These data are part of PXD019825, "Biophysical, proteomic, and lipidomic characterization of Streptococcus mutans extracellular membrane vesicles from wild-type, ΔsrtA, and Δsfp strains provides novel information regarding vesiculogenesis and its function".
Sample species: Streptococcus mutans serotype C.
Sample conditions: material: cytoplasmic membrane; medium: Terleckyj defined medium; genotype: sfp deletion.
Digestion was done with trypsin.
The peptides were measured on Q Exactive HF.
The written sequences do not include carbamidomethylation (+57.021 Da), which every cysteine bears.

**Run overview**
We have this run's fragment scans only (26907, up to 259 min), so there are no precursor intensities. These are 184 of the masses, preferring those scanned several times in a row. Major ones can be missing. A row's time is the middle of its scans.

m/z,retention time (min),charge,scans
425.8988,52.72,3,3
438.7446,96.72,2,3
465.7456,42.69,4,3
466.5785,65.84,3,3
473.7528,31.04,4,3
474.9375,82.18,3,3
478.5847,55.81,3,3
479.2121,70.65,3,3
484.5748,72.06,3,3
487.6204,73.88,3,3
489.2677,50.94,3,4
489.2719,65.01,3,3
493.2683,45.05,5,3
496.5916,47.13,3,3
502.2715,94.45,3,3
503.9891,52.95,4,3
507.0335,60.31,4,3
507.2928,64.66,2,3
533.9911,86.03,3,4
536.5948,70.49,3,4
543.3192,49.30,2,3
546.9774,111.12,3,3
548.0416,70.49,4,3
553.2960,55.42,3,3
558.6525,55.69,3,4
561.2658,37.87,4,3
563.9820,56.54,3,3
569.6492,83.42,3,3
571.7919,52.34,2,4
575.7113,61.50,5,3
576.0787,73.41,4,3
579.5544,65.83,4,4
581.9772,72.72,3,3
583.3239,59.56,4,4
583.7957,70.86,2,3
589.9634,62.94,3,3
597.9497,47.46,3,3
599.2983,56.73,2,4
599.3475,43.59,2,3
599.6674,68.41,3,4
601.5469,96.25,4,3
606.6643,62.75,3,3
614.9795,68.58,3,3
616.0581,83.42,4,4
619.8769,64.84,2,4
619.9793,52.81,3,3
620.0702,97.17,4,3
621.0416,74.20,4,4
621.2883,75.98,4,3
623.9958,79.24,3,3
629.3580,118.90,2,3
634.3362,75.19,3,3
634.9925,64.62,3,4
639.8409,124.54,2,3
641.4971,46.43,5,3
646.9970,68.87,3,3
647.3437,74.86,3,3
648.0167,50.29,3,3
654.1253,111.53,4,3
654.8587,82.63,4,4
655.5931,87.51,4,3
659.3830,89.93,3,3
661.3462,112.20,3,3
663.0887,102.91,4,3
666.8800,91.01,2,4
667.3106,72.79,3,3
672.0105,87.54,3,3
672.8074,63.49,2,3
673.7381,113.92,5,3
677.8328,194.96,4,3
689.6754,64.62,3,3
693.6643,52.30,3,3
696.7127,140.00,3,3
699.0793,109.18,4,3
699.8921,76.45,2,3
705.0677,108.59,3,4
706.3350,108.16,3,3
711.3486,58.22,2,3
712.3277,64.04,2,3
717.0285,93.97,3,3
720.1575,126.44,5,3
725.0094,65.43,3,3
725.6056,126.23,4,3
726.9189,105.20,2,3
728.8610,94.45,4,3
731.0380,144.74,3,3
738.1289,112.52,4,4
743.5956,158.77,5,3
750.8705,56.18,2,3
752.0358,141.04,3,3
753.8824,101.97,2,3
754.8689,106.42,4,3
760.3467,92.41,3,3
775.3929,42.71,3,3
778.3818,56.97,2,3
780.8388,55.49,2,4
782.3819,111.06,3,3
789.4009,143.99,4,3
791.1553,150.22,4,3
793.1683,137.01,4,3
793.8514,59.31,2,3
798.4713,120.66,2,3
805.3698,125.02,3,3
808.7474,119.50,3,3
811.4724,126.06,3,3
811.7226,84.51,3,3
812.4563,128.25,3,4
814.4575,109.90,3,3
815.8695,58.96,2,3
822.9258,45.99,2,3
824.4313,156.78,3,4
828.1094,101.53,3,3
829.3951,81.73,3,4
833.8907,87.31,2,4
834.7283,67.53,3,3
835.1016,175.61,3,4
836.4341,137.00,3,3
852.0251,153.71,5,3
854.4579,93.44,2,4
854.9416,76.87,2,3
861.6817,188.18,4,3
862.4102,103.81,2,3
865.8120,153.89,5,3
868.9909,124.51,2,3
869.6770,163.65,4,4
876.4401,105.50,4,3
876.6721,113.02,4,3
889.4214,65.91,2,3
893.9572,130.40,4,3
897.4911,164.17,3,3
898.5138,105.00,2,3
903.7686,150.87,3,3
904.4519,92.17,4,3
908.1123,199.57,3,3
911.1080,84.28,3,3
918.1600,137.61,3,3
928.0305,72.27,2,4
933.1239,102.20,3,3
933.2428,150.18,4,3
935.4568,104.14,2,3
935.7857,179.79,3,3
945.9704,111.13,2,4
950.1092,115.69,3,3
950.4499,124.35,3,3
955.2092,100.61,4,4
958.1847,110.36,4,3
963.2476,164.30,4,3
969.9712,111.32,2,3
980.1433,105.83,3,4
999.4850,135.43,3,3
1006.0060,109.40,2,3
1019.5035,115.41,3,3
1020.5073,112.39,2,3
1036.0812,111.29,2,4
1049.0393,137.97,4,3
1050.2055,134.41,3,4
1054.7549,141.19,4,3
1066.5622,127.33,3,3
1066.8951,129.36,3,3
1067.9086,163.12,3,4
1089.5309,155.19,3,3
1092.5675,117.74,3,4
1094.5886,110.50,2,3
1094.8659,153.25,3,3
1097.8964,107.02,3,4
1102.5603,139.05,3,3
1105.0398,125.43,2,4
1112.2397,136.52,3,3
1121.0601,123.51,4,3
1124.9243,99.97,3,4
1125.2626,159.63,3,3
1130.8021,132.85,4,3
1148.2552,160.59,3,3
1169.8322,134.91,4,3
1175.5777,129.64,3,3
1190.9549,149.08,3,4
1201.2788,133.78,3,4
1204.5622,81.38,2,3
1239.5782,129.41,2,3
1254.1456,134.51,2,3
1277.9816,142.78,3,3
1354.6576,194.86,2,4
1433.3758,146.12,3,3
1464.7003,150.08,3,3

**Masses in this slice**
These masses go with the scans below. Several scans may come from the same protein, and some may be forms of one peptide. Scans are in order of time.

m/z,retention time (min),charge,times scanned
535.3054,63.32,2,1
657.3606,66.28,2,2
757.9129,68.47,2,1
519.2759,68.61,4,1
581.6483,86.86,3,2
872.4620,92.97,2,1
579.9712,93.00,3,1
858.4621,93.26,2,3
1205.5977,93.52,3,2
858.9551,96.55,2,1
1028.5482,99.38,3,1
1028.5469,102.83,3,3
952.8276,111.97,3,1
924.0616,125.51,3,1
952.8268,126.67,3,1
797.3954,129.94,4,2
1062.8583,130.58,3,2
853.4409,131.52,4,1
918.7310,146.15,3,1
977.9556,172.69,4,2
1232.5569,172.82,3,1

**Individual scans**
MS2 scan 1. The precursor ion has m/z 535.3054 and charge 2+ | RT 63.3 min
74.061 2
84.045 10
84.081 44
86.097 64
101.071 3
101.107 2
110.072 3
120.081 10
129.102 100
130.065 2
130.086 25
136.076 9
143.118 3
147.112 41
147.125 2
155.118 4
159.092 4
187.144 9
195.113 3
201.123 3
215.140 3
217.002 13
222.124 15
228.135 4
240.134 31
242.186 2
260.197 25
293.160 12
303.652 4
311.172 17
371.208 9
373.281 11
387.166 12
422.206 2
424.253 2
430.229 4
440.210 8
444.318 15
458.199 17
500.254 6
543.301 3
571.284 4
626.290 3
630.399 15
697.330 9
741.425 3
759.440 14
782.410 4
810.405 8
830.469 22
Suggested sequence: (-17.03)-QKAEWALLK
Posterior probability: 0.99
Peak identities: y1-H2O at 129.102, L/I immonium at 86.097, K-NH3 immonium at 84.081, y1 at 147.112, b2 at 240.134, y2 at 260.197, y1-NH3 at 130.086, y7 at 830.469, b3 at 311.172, y5 at 630.399, y4 at 444.318, b2-H2O at 222.124, y6 at 759.440, b3-H2O at 293.160, int AEW at 387.166, y3 at 373.281, a1 at 84.045, b6 at 697.330, int WAL at 371.208, b4 at 440.210, b7 at 810.405, W immonium at 159.092, b5 at 626.290, Q immonium at 101.071, y6-H2O at 741.425, b4-H2O at 422.206, K immonium at 101.107, y2-H2O at 242.186

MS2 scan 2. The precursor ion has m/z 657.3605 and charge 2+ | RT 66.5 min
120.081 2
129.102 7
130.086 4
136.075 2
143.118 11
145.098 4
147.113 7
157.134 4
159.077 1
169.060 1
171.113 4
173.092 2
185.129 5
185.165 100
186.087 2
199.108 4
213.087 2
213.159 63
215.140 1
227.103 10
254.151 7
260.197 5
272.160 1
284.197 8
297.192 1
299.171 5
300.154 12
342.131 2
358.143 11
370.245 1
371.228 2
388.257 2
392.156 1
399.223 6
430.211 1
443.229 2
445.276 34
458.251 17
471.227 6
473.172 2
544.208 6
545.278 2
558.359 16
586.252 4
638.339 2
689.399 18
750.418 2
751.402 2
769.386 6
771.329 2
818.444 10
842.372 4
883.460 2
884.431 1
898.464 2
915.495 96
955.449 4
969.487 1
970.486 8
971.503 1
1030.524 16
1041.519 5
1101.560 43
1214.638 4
Suggested sequence: VLADPEMIGQIK
Posterior probability: 0.99
Peak identities: a2 at 185.165, y8 at 915.495, b2 at 213.159, y10 at 1101.560, y4 at 445.276, y6 at 689.399, y8 2+ at 458.251, y9 at 1030.524, y5 at 558.359, int LAD at 300.154, int IG-CO at 143.118, int PEM at 358.143, int PE at 227.103, y7 at 818.444, b3 at 284.197, y1 at 147.113, y1-H2O at 129.102, int PEMI at 471.227, b4 at 399.223, int LA at 185.129, int IGQ at 299.171, y2 at 260.197, int PE-CO at 199.108, y1-NH3 at 130.086, y11 at 1214.638, int LA-CO at 157.134, int IG at 171.113, int DPE at 342.131, y3 at 388.257, int DPEM at 473.172, int DP at 213.087, int GQ at 186.087, y8-NH3 at 898.464, y3-NH3 at 371.228, y3-H2O at 370.245, int MIGQ at 430.211

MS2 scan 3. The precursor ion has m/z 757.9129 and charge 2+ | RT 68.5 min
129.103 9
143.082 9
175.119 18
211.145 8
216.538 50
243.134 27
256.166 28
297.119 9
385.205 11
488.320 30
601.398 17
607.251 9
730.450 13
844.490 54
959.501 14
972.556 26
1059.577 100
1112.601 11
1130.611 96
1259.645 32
Suggested sequence: AALEASQNELSLIR
Posterior probability: 0.99
Peak identities: y9 at 1059.577, y10 at 1130.611, y7 at 844.490, y11 at 1259.645, y4 at 488.320, b3 at 256.166, int LE at 243.134, y8 at 972.556, y1 at 175.119, y5 at 601.398, y6 at 730.450, y10-H2O at 1112.601, b4 at 385.205, b2 at 143.082

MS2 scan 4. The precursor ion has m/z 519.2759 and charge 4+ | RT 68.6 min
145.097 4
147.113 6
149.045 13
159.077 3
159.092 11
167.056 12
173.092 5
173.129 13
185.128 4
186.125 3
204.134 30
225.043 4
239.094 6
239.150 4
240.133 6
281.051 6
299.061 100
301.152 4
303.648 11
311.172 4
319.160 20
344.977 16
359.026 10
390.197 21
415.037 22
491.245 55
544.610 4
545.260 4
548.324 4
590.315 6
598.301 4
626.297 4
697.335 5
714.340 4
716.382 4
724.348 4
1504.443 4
Suggested sequence: QKAEWALLKDAETVTADGK
Posterior probability: 0.90
Peak identities: y5 at 491.245, y2 at 204.134, y4 at 390.197, y3 at 319.160, W immonium at 159.092, y6 at 590.315, b2-NH3 at 240.133, y1 at 147.113, b6-NH3 at 697.335, int TA at 173.092, int AL at 185.128, int TA-CO at 145.097, b5-NH3 at 626.297, y3-H2O at 301.152, b2-H2O at 239.150, b3-NH3 at 311.172, y14 2+ at 716.382, y2-H2O at 186.125

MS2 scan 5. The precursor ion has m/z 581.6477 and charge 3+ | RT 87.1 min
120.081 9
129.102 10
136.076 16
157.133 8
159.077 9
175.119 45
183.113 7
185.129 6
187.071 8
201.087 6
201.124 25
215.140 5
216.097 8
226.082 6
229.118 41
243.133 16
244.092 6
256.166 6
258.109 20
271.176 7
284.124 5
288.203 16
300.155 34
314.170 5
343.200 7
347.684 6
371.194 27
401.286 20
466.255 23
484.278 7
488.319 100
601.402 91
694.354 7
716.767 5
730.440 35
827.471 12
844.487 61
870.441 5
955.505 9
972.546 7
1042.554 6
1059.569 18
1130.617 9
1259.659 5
Relative to scan 3, the neutral mass is about 228.11 Da heavier. Recurring here: that scan's y4, y5, y6, y7, y8, y9, y10 and y11. Moved by the same mass: scan 3's b2 to 371.194 (b4 here), b3 to 484.278 (b5 here).
Suggested sequence: LDAALEASQNELSLIR
Posterior probability: 0.99
Peak identities: y4 at 488.319, y5 at 601.402, y7 at 844.487, y1 at 175.119, b2 at 229.118, y6 at 730.440, b3 at 300.155, b4 at 371.194, a2 at 201.124, int DAA at 258.109, y3 at 401.286, y9 at 1059.569, int LE at 243.133, y2 at 288.203, int AS at 159.077, y10 at 1130.617, int DA at 187.071, int SQ at 216.097, int AL-CO at 157.133, y8 at 972.546, y2-NH3 at 271.176, a4 at 343.200, b5 at 484.278, int AL at 185.129, int NE-H2O at 226.082, int AAL at 256.166, int EA at 201.087, y9-NH3 at 1042.554, int NE at 244.092, y11 at 1259.659, int LE-CO at 215.140, int ALE at 314.170

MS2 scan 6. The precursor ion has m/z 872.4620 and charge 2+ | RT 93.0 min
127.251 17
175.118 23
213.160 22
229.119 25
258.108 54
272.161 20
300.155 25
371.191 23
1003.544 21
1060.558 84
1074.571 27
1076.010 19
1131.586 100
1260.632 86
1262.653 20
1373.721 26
Against scan 5, the neutral mass is about 0.99 Da heavier. Recurring here: that scan's b2, b3, b4 and y1. Moved by the same mass: that scan's y9 to 1060.558, y10 to 1131.586, y11 to 1260.632.
Suggested sequence: LDAALEASQN(+0.98)ELSLIR
Posterior probability: 0.60
Also possible: LDAALEASQ(+0.98)NELSLIR 0.25
Peak identities for the leading candidate: y10 at 1131.586, y11 at 1260.632, y9 at 1060.558, int DAA at 258.108, y12 at 1373.721, b3 at 300.155, b2 at 229.119, y1 at 175.118, b4 at 371.191, a3 at 272.161

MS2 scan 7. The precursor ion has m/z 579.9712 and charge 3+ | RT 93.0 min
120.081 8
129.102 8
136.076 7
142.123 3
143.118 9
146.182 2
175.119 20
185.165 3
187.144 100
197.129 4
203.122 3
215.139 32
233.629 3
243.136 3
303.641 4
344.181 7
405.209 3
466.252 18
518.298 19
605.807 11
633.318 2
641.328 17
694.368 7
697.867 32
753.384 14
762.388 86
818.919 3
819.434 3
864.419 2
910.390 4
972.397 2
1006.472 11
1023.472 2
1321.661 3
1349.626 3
Suggested sequence: TLEIAAVLGTNDITER and a sodium ion in place of a proton (+21.982 Da), position not fixed by the fragments
Posterior probability: 0.90
Peak identities: a2 at 187.144, y14 2+ at 762.388, b2 at 215.139, y13 2+ at 697.867, y1 at 175.119, y4 at 518.298, y12 2+ at 641.328, y14-H2O 2+ at 753.384, y11 2+ at 605.807, b3 at 344.181, y8-NH3 at 910.390, b2-H2O at 197.129, y3 at 405.209, int LE at 243.136, y9-NH3 at 1023.472

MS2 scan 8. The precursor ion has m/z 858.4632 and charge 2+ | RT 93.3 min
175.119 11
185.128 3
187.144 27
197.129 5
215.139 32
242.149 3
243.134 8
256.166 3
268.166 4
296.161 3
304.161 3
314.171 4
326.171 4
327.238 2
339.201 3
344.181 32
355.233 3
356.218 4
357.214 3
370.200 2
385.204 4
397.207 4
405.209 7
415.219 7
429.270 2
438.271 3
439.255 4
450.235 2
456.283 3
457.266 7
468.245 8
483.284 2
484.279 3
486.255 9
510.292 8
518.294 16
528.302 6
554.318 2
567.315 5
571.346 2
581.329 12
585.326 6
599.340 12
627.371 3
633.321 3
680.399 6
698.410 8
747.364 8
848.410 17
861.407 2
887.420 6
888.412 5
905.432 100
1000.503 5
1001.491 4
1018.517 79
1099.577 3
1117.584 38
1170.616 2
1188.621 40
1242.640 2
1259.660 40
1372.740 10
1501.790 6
Against scan 7, the neutral mass is about 21.98 Da lighter. The peaks in common include scan 7's b2, b3, y1, y3 and y4.
Suggested sequence: TLEIAAVLGTNDITER
Posterior probability: 0.99
Peak identities: y8 at 905.432, y9 at 1018.517, y11 at 1188.621, y12 at 1259.660, y10 at 1117.584, b2 at 215.139, b3 at 344.181, a2 at 187.144, y7 at 848.410, y4 at 518.294, b6-H2O at 581.329, b6 at 599.340, y1 at 175.119, y13 at 1372.740, int LE at 243.134, b5-H2O at 510.292, y6 at 747.364, b7 at 698.410, y3 at 405.209, b4 at 457.266, y8-H2O at 887.420, b5 at 528.302, b7-H2O at 680.399, y14 at 1501.790, b2-H2O at 197.129, y9-H2O at 1000.503, y8-NH3 at 888.412, y9-NH3 at 1001.491, int LEI at 356.218, int EIA at 314.171, b4-H2O at 439.255, b3-H2O at 326.171, int IAAV at 355.233, int IAA at 256.166, y5 at 633.321, int EIA-H2O at 296.161, int AAV at 242.149, y10-H2O at 1099.577, y2 at 304.161, int IA at 185.128, y11-H2O at 1170.616, a6 at 571.346, y12-NH3 at 1242.640, a4 at 429.270

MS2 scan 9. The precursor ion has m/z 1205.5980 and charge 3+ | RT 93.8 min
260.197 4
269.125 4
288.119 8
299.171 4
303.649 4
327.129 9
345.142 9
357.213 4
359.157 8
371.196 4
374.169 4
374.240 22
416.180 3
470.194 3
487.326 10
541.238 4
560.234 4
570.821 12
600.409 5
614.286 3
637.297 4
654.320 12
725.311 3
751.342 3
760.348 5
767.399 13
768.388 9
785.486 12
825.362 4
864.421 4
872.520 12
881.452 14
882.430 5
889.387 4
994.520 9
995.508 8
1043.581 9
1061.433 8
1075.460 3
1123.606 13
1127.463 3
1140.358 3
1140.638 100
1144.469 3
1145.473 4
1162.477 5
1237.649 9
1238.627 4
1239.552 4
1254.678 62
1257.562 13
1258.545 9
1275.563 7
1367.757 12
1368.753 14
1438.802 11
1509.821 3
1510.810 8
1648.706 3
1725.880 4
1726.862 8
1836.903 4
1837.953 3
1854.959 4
Suggested sequence: not identified

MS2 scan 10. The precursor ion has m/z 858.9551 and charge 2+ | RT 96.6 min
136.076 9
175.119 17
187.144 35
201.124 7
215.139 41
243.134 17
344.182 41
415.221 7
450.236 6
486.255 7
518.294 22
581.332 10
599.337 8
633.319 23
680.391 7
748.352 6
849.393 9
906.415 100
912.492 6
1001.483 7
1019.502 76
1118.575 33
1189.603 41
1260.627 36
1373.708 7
Compared with scan 8, this peptide measures about 0.98 Da heavier. Shared peaks include scan 8's b2, b3, b6, y1, y4 and y5. Moved by the same mass: that scan's y6 to 748.352, y7 to 849.393, y8 to 906.415, y9 to 1019.502, y10 to 1118.575.
Suggested sequence: TLEIAAVLGTN(+0.98)DITER
Posterior probability: 0.99
Peak identities: y8 at 906.415, y9 at 1019.502, b2 at 215.139, b3 at 344.182, y11 at 1189.603, y12 at 1260.627, a2 at 187.144, y10 at 1118.575, y5 at 633.319, y4 at 518.294, int LE at 243.134, y1 at 175.119, b6-H2O at 581.332, y7 at 849.393, b6 at 599.337, b7-H2O at 680.391, y13 at 1373.708, y9-H2O at 1001.483, y6 at 748.352

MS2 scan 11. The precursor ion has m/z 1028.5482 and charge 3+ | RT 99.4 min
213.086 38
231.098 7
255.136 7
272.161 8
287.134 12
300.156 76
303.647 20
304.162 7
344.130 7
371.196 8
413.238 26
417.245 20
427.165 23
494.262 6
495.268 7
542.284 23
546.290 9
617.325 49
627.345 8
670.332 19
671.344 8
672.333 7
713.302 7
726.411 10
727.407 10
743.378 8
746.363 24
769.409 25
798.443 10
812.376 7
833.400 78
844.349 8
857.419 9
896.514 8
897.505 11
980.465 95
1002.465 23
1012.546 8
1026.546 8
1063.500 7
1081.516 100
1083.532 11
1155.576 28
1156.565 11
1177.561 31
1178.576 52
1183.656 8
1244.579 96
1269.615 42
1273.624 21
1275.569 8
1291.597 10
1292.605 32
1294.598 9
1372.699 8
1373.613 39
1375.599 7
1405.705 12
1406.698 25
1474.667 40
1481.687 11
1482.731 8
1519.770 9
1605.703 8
Suggested sequence: VKNGDIVAVNGITGQVIINPTEDQ(+0.98)IAEFK
Posterior probability: 0.30
Peak identities: y9 at 1081.516, y8 at 980.465, y7-H2O at 833.400, y10 at 1178.576, y11 at 1292.605, int TGQ at 287.134, y12 at 1405.705, b7 at 726.411, int GIT at 272.161, b9 at 896.514, b6 at 627.345, y11-NH3 at 1275.569, y9-H2O at 1063.500, y4 at 494.262

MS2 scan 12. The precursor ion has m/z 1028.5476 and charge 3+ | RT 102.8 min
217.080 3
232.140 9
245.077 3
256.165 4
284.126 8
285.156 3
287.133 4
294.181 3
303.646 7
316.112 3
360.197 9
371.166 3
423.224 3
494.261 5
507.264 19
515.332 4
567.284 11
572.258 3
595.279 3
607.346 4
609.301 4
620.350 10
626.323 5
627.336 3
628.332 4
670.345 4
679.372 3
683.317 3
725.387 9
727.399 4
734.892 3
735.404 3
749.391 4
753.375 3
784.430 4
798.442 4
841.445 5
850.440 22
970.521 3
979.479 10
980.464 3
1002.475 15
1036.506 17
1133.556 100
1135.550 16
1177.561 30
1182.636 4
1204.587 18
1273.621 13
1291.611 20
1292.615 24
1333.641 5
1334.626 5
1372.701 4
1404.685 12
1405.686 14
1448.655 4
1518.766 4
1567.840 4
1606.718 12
Suggested sequence: VKN(+0.98)GDIVAVNGITGQVIINPTEDQIAEFK
Posterior probability: 0.75
Peak identities: y10 at 1177.561, y11 isotope at 1292.615, y7 at 850.440, y11 at 1291.611, y12 isotope at 1405.686, y11-H2O at 1273.621, y12 at 1404.685, y8 at 979.479, b15-H2O 2+ at 725.387, y4 at 494.261, b6 at 628.332, int TGQ at 287.133, b8 at 798.442, y5 at 607.346, b7 at 727.399, y6 at 735.404, y2 at 294.181, y3 at 423.224, int AVN at 285.156

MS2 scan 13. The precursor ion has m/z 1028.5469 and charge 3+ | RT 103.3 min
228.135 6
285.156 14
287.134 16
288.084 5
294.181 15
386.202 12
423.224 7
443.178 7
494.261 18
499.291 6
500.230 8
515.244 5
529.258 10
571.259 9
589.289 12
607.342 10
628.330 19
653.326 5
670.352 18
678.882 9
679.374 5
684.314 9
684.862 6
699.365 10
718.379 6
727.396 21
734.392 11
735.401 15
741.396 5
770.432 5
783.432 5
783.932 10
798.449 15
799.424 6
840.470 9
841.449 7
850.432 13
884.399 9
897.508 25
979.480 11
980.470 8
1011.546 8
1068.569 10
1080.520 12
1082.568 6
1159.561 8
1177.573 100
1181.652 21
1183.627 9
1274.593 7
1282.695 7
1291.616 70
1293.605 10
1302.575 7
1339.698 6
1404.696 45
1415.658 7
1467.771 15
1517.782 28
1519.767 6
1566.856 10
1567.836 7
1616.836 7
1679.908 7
Suggested sequence: VKN(+0.98)GDIVAVNGITGQVIINPTEDQIAEFK
Posterior probability: 0.95
Peak identities: y10 at 1177.573, y11 at 1291.616, y12 at 1404.696, y13 at 1517.782, b9 at 897.508, b12 at 1181.652, b7 at 727.396, b6 at 628.330, y4 at 494.261, int TGQ at 287.134, b15 at 1467.771, y6 at 735.401, y2 at 294.181, int AVN at 285.156, y7 at 850.432, y10 2+ at 589.289, int NGIT at 386.202, y9 at 1080.520, b15 2+ at 734.392, y8 at 979.480, b16 2+ at 783.932, b16 at 1566.856, y5 at 607.342, b11 at 1068.569, b17 2+ at 840.470, int PTEDQI at 684.314, b10 at 1011.546, y10-H2O at 1159.561, y14 at 1616.836, b17 at 1679.908, y3 at 423.224, y11-NH3 at 1274.593, b13 at 1282.695, int PTED at 443.178, y6-NH3 at 718.379, int QV at 228.135, int N(+0.98)GD at 288.084, b5 at 515.244

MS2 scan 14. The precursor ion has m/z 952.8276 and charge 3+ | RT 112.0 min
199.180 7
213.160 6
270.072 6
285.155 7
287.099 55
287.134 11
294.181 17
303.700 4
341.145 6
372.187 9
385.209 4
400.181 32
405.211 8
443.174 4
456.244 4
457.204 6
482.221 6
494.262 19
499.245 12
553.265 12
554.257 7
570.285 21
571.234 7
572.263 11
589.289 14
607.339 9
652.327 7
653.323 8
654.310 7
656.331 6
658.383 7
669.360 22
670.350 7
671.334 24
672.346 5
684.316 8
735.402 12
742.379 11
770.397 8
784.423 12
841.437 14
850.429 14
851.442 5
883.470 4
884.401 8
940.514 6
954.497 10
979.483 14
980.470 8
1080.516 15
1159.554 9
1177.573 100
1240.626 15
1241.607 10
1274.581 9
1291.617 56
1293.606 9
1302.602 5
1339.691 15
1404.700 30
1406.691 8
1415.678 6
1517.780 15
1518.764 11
Against scan 13, the neutral mass is about 227.16 Da lighter. Shared peaks include scan 13's y7, y8, y9, y10, y10 2+, y11, y12 and y13. Shifted by that mass: scan 13's b12 to 954.497 (b10 here), b15 to 1240.626 (b13 here), b16 to 1339.691 (b14 here).
Suggested sequence: NGDIVAVN(+0.98)GITGQVIINPTEDQIAEFK
Posterior probability: 0.90
Peak identities: y10 at 1177.573, y11 at 1291.617, b3 at 287.099, b4 at 400.181, y12 at 1404.700, b7 at 669.360, b6 at 570.285, y4 at 494.262, y2 at 294.181, b14 at 1339.691, b13 at 1240.626, y13 at 1517.780, y9 at 1080.516, y8 at 979.483, y7 at 850.429, y10 2+ at 589.289, b6-NH3 at 553.265, b5 at 499.245, y6 at 735.402, int TGQ at 287.134, b10 at 954.497, y5 at 607.339, y10-H2O at 1159.554, a4 at 372.187, y11-NH3 at 1274.581, y3-H2O at 405.211, int PTEDQI at 684.316, b7-NH3 at 652.327, int PTEDQ at 571.234, int GQV at 285.155, b3-NH3 at 270.072, int IV at 213.160, b5-NH3 at 482.221, int PTED at 443.174, int GDIV at 385.209

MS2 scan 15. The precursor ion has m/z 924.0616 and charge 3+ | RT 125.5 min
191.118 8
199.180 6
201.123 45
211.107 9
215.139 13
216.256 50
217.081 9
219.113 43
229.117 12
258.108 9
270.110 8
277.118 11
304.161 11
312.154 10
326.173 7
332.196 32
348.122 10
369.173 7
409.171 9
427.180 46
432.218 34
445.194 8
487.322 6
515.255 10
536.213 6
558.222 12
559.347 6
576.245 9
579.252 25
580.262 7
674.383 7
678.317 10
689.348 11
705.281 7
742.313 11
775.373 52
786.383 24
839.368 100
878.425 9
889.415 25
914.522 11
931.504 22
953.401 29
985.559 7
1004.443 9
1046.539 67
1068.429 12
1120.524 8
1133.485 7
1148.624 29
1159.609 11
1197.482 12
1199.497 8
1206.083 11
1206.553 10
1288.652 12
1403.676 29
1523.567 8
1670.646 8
Suggested sequence: EVTDMFVTLFENM(+15.99)EDNPYM(+15.99)QER
Posterior probability: 0.90
Peak identities: y6 at 839.368, y6-CH4SO at 775.373, b4-H2O at 427.180, a2 at 201.123, y3 at 432.218, y7 at 953.401, y7-CH4SO at 889.415, y4 at 579.252, y9 at 1197.482, b5-H2O at 558.222, y8 at 1068.429, b2 at 229.117, y2 at 304.161, y5 at 742.313, b3-H2O at 312.154, y5-CH4SO at 678.317, y4-CH4SO at 515.255, int TDM at 348.122, y8-CH4SO at 1004.443, b2-H2O at 211.107, b4 at 445.194, y9-CH4SO at 1133.485, b6-H2O at 705.281, int PYM(+15.99)Q at 536.213

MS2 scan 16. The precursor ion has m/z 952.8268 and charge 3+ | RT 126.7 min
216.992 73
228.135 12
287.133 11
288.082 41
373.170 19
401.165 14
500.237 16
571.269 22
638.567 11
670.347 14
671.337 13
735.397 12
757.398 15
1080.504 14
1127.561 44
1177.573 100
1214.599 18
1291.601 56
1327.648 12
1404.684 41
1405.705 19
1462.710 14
Same precursor as scan 14, but 15 min later. A modification may sit on another residue here, which would move the fragments between the two sites. Recurring here: scan 14's y6, y9, y10, y11 and y12.
Suggested sequence: N(+0.98)GDIVAVNGITGQVIINPTEDQIAEFK
Posterior probability: 0.85
Peak identities: y10 at 1177.573, y11 at 1291.601, b3 at 288.082, y12 at 1404.684, b6 at 571.269, a4 at 373.170, b5 at 500.237, b7 at 670.347, y9 at 1080.504, b4 at 401.165, y6 at 735.397, int QV at 228.135, int TGQ at 287.133

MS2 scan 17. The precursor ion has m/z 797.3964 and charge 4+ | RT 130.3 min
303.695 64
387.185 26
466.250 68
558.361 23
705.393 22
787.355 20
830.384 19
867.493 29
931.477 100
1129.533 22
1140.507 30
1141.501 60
Suggested sequence: AVDTLGEEAAAVFDAHLM(+15.99)VLADPEM(+15.99)IGQIK
Posterior probability: 0.60
Peak identities: y8 at 931.477, y8 2+ at 466.250, y8-CH4SO at 867.493, b4 at 387.185, y5 at 558.361, y6 at 705.393

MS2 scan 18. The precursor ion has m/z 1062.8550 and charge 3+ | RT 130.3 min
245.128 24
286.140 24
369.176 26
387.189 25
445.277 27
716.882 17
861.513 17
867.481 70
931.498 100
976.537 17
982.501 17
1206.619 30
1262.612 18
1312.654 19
Suggested sequence: AVDTLGEEAAAVFDAHLM(+15.99)VLADPEM(+15.99)IGQIK
Posterior probability: 0.60
Peak identities: y8 at 931.498, y4 at 445.277, b4-H2O at 369.176, b4 at 387.189, b3 at 286.140

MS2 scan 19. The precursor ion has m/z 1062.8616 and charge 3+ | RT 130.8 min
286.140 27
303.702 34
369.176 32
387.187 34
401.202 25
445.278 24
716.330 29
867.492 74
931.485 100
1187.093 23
Suggested sequence: AVDTLGEEAAAVFDAHLM(+15.99)VLADPEM(+15.99)IGQIK
Posterior probability: 0.60
Peak identities: y8 at 931.485, y8-CH4SO at 867.492, b4 at 387.187, b4-H2O at 369.176, b3 at 286.140, int TLGE at 401.202, y4 at 445.278

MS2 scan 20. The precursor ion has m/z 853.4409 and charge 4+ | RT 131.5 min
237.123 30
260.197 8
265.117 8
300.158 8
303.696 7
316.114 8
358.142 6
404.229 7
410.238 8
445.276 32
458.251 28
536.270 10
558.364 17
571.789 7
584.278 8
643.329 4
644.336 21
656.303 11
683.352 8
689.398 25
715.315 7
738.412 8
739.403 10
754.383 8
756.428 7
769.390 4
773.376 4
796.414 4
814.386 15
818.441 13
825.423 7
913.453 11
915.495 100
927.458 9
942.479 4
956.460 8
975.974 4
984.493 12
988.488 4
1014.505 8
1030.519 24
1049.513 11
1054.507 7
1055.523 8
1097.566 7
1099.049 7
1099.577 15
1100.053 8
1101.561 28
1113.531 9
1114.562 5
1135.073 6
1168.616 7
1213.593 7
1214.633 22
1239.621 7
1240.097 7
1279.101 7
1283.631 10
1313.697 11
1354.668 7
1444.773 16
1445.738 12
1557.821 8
Compared with scan 2, the neutral mass is about 2097.03 Da heavier. Recurring here: scan 2's y5, y6, y7, y8, y8 2+, y9, y10 and y11.
Suggested sequence: QKAVDTLGEEAAAVFDAHLMVLADPEMIGQIK
Posterior probability: 0.99
Peak identities: y8 at 915.495, y4 at 445.276, y10 at 1101.561, y8 2+ at 458.251, y6 at 689.398, y9 at 1030.519, y11 at 1214.633, y5 at 558.364, y13 at 1444.773, y20 2+ at 1099.577, b16-H2O 2+ at 814.386, y7 at 818.441, b20 2+ at 1049.513, y12 at 1313.697, int PEMIGQ at 656.303, b7-NH3 at 739.403, b10 2+ at 536.270, b18 2+ at 927.458, y2 at 260.197, b14-H2O 2+ at 683.352, b7-H2O at 738.412, y18 2+ at 1014.505, y14 at 1557.821, b4-NH3 at 410.238, int GEE at 316.114, y19-NH3 2+ at 1055.523, b10-NH3 at 1054.507, b12 at 1213.593, b11 2+ at 571.789, b7 at 756.428, b24-H2O 2+ at 1239.621, b21 2+ at 1099.049, b24-NH3 2+ at 1240.097, y21 2+ at 1135.073, int PEM at 358.142, b9 at 942.479, b6 at 643.329, b8-NH3 at 796.414

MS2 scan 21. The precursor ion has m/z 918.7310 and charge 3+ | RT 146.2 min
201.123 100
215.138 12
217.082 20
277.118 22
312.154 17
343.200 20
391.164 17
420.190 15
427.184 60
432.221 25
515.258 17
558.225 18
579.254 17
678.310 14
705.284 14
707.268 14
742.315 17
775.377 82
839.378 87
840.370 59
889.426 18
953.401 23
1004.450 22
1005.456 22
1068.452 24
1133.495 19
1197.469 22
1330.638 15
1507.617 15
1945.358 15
Compared with scan 15, the neutral mass is about 15.99 Da lighter. The peaks in common include that scan's y3, y4, y5, y6, y7, y8 and y9.
Suggested sequence: EVTDMFVTLFENMEDNPYM(+15.99)QER
Posterior probability: 0.90
Peak identities: a2 at 201.123, y6 at 839.378, y6-CH4SO at 775.377, b4-H2O at 427.184, y3 at 432.221, y8 at 1068.452, y7 at 953.401, int FE at 277.118, y9 at 1197.469, y8-CH4SO isotope at 1005.456, y8-CH4SO at 1004.450, int TD at 217.082, b5-H2O at 558.225, y4-CH4SO at 515.258, int FEN at 391.164, y5 at 742.315, y4 at 579.254, b3-H2O at 312.154, y12-CH4SO at 1507.617, y6 2+ at 420.190, b6-H2O at 705.284, int TL at 215.138

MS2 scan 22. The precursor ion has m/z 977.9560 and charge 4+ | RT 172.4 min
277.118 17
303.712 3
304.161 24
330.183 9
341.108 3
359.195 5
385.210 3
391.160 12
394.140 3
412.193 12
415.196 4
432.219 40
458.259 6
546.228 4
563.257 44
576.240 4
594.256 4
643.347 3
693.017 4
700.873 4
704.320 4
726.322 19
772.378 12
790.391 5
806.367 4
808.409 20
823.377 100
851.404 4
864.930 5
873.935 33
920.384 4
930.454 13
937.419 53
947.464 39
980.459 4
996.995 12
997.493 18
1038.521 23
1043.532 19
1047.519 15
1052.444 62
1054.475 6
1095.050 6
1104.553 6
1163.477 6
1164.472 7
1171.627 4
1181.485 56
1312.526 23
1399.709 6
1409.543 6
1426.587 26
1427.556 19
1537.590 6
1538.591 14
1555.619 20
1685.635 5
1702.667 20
Suggested sequence: TKEVNAESALKEVTDMFVTLFENMEDNPYMQER
Posterior probability: 0.99
Peak identities: y6 at 823.377, y8 at 1052.444, y9 at 1181.485, y7 at 937.419, y4 at 563.257, y3 at 432.219, b17 2+ at 947.464, b16 2+ at 873.935, y11 at 1426.587, y2 at 304.161, y10 at 1312.526, b19-H2O 2+ at 1038.521, b15 2+ at 808.409, y13 at 1702.667, y12 at 1555.619, y5 at 726.322, b10 at 1043.532, b18 2+ isotope at 997.493, int FE at 277.118, b19 2+ at 1047.519, y12-NH3 at 1538.591, b9 at 930.454, b7 at 772.378, b18 2+ at 996.995, int FEN at 391.160, y6 2+ at 412.193, y9-NH3 at 1164.472, y11-NH3 at 1409.543, b4 at 458.259, y12-H2O at 1537.590, b20-H2O 2+ at 1095.050, y9-H2O at 1163.477, b3 at 359.195, b16-H2O 2+ at 864.930, y13-NH3 at 1685.635, b11 at 1171.627, y4-NH3 at 546.228, y3-NH3 at 415.196, y7-NH3 at 920.384, b6 at 643.347, int DMF at 394.140

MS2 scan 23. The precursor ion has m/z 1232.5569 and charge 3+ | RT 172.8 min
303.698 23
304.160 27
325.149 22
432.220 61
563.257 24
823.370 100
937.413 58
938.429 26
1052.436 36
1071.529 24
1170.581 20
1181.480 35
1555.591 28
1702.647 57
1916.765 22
Relative to scan 22, the neutral mass is about 213.15 Da lighter. Shared peaks include scan 22's y3, y4, y6, y7, y8, y9, y12 and y13.
Suggested sequence: EVNAESALKEVTDM(+15.99)FVTLFENMEDNPYMQER
Posterior probability: 0.90
Peak identities: y6 at 823.370, y3 at 432.220, y7 at 937.413, y13 at 1702.647, y8 at 1052.436, y9 at 1181.480, y12 at 1555.591, y2 at 304.160, y4 at 563.257, b10 at 1071.529, b3-H2O at 325.149, y15 at 1916.765, b11 at 1170.581

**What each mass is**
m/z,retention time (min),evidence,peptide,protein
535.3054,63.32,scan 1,(-17.03)-QKAEWALLK,ptsI
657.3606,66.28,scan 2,VLADPEMIGQIK,ptsI
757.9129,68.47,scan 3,AALEASQNELSLIR,ptsI
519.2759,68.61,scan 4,QKAEWALLKDAETVTADGK,ptsI
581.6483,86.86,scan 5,LDAALEASQNELSLIR,ptsI
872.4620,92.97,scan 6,LDAALEASQN(+0.98)ELSLIR (site uncertain),ptsI
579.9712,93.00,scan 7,"TLEIAAVLGTNDITER plus a sodium ion in place of a proton (+21.982 Da), site not determined",ptsI
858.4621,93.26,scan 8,TLEIAAVLGTNDITER,ptsI
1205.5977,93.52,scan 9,unassigned,-
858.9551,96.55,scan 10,TLEIAAVLGTN(+0.98)DITER,ptsI
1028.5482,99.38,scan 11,VKNGDIVAVNGITGQVIINPTEDQ(+0.98)IAEFK (only a guess),"ptsI, if the peptide is right"
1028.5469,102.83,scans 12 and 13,VKN(+0.98)GDIVAVNGITGQVIINPTEDQIAEFK,ptsI
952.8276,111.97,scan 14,NGDIVAVN(+0.98)GITGQVIINPTEDQIAEFK,ptsI
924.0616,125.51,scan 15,EVTDMFVTLFENM(+15.99)EDNPYM(+15.99)QER,ptsI
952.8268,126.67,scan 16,N(+0.98)GDIVAVNGITGQVIINPTEDQIAEFK,ptsI
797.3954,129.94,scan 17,AVDTLGEEAAAVFDAHLM(+15.99)VLADPEM(+15.99)IGQIK (uncertain),"ptsI, if the peptide is right"
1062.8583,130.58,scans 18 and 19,AVDTLGEEAAAVFDAHLM(+15.99)VLADPEM(+15.99)IGQIK (uncertain),"ptsI, if the peptide is right"
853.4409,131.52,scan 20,QKAVDTLGEEAAAVFDAHLMVLADPEMIGQIK,ptsI
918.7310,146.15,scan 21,EVTDMFVTLFENMEDNPYM(+15.99)QER,ptsI
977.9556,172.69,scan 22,TKEVNAESALKEVTDMFVTLFENMEDNPYMQER,ptsI
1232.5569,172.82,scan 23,EVNAESALKEVTDM(+15.99)FVTLFENMEDNPYMQER,ptsI

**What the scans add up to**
- Scans 1, 2, 3, 4, 5, 6, 7, 8, 10, 13, 14, 15, 16, 20, 21, 22 and 23: 12 peptides of Phosphoenolpyruvate-protein phosphotransferase (ptsI, P45595). These scans cover residues 44-91, 96-128, 198-242 and 251-269 of its 577 residues. Scans 11, 12, 17, 18 and 19 may belong here too.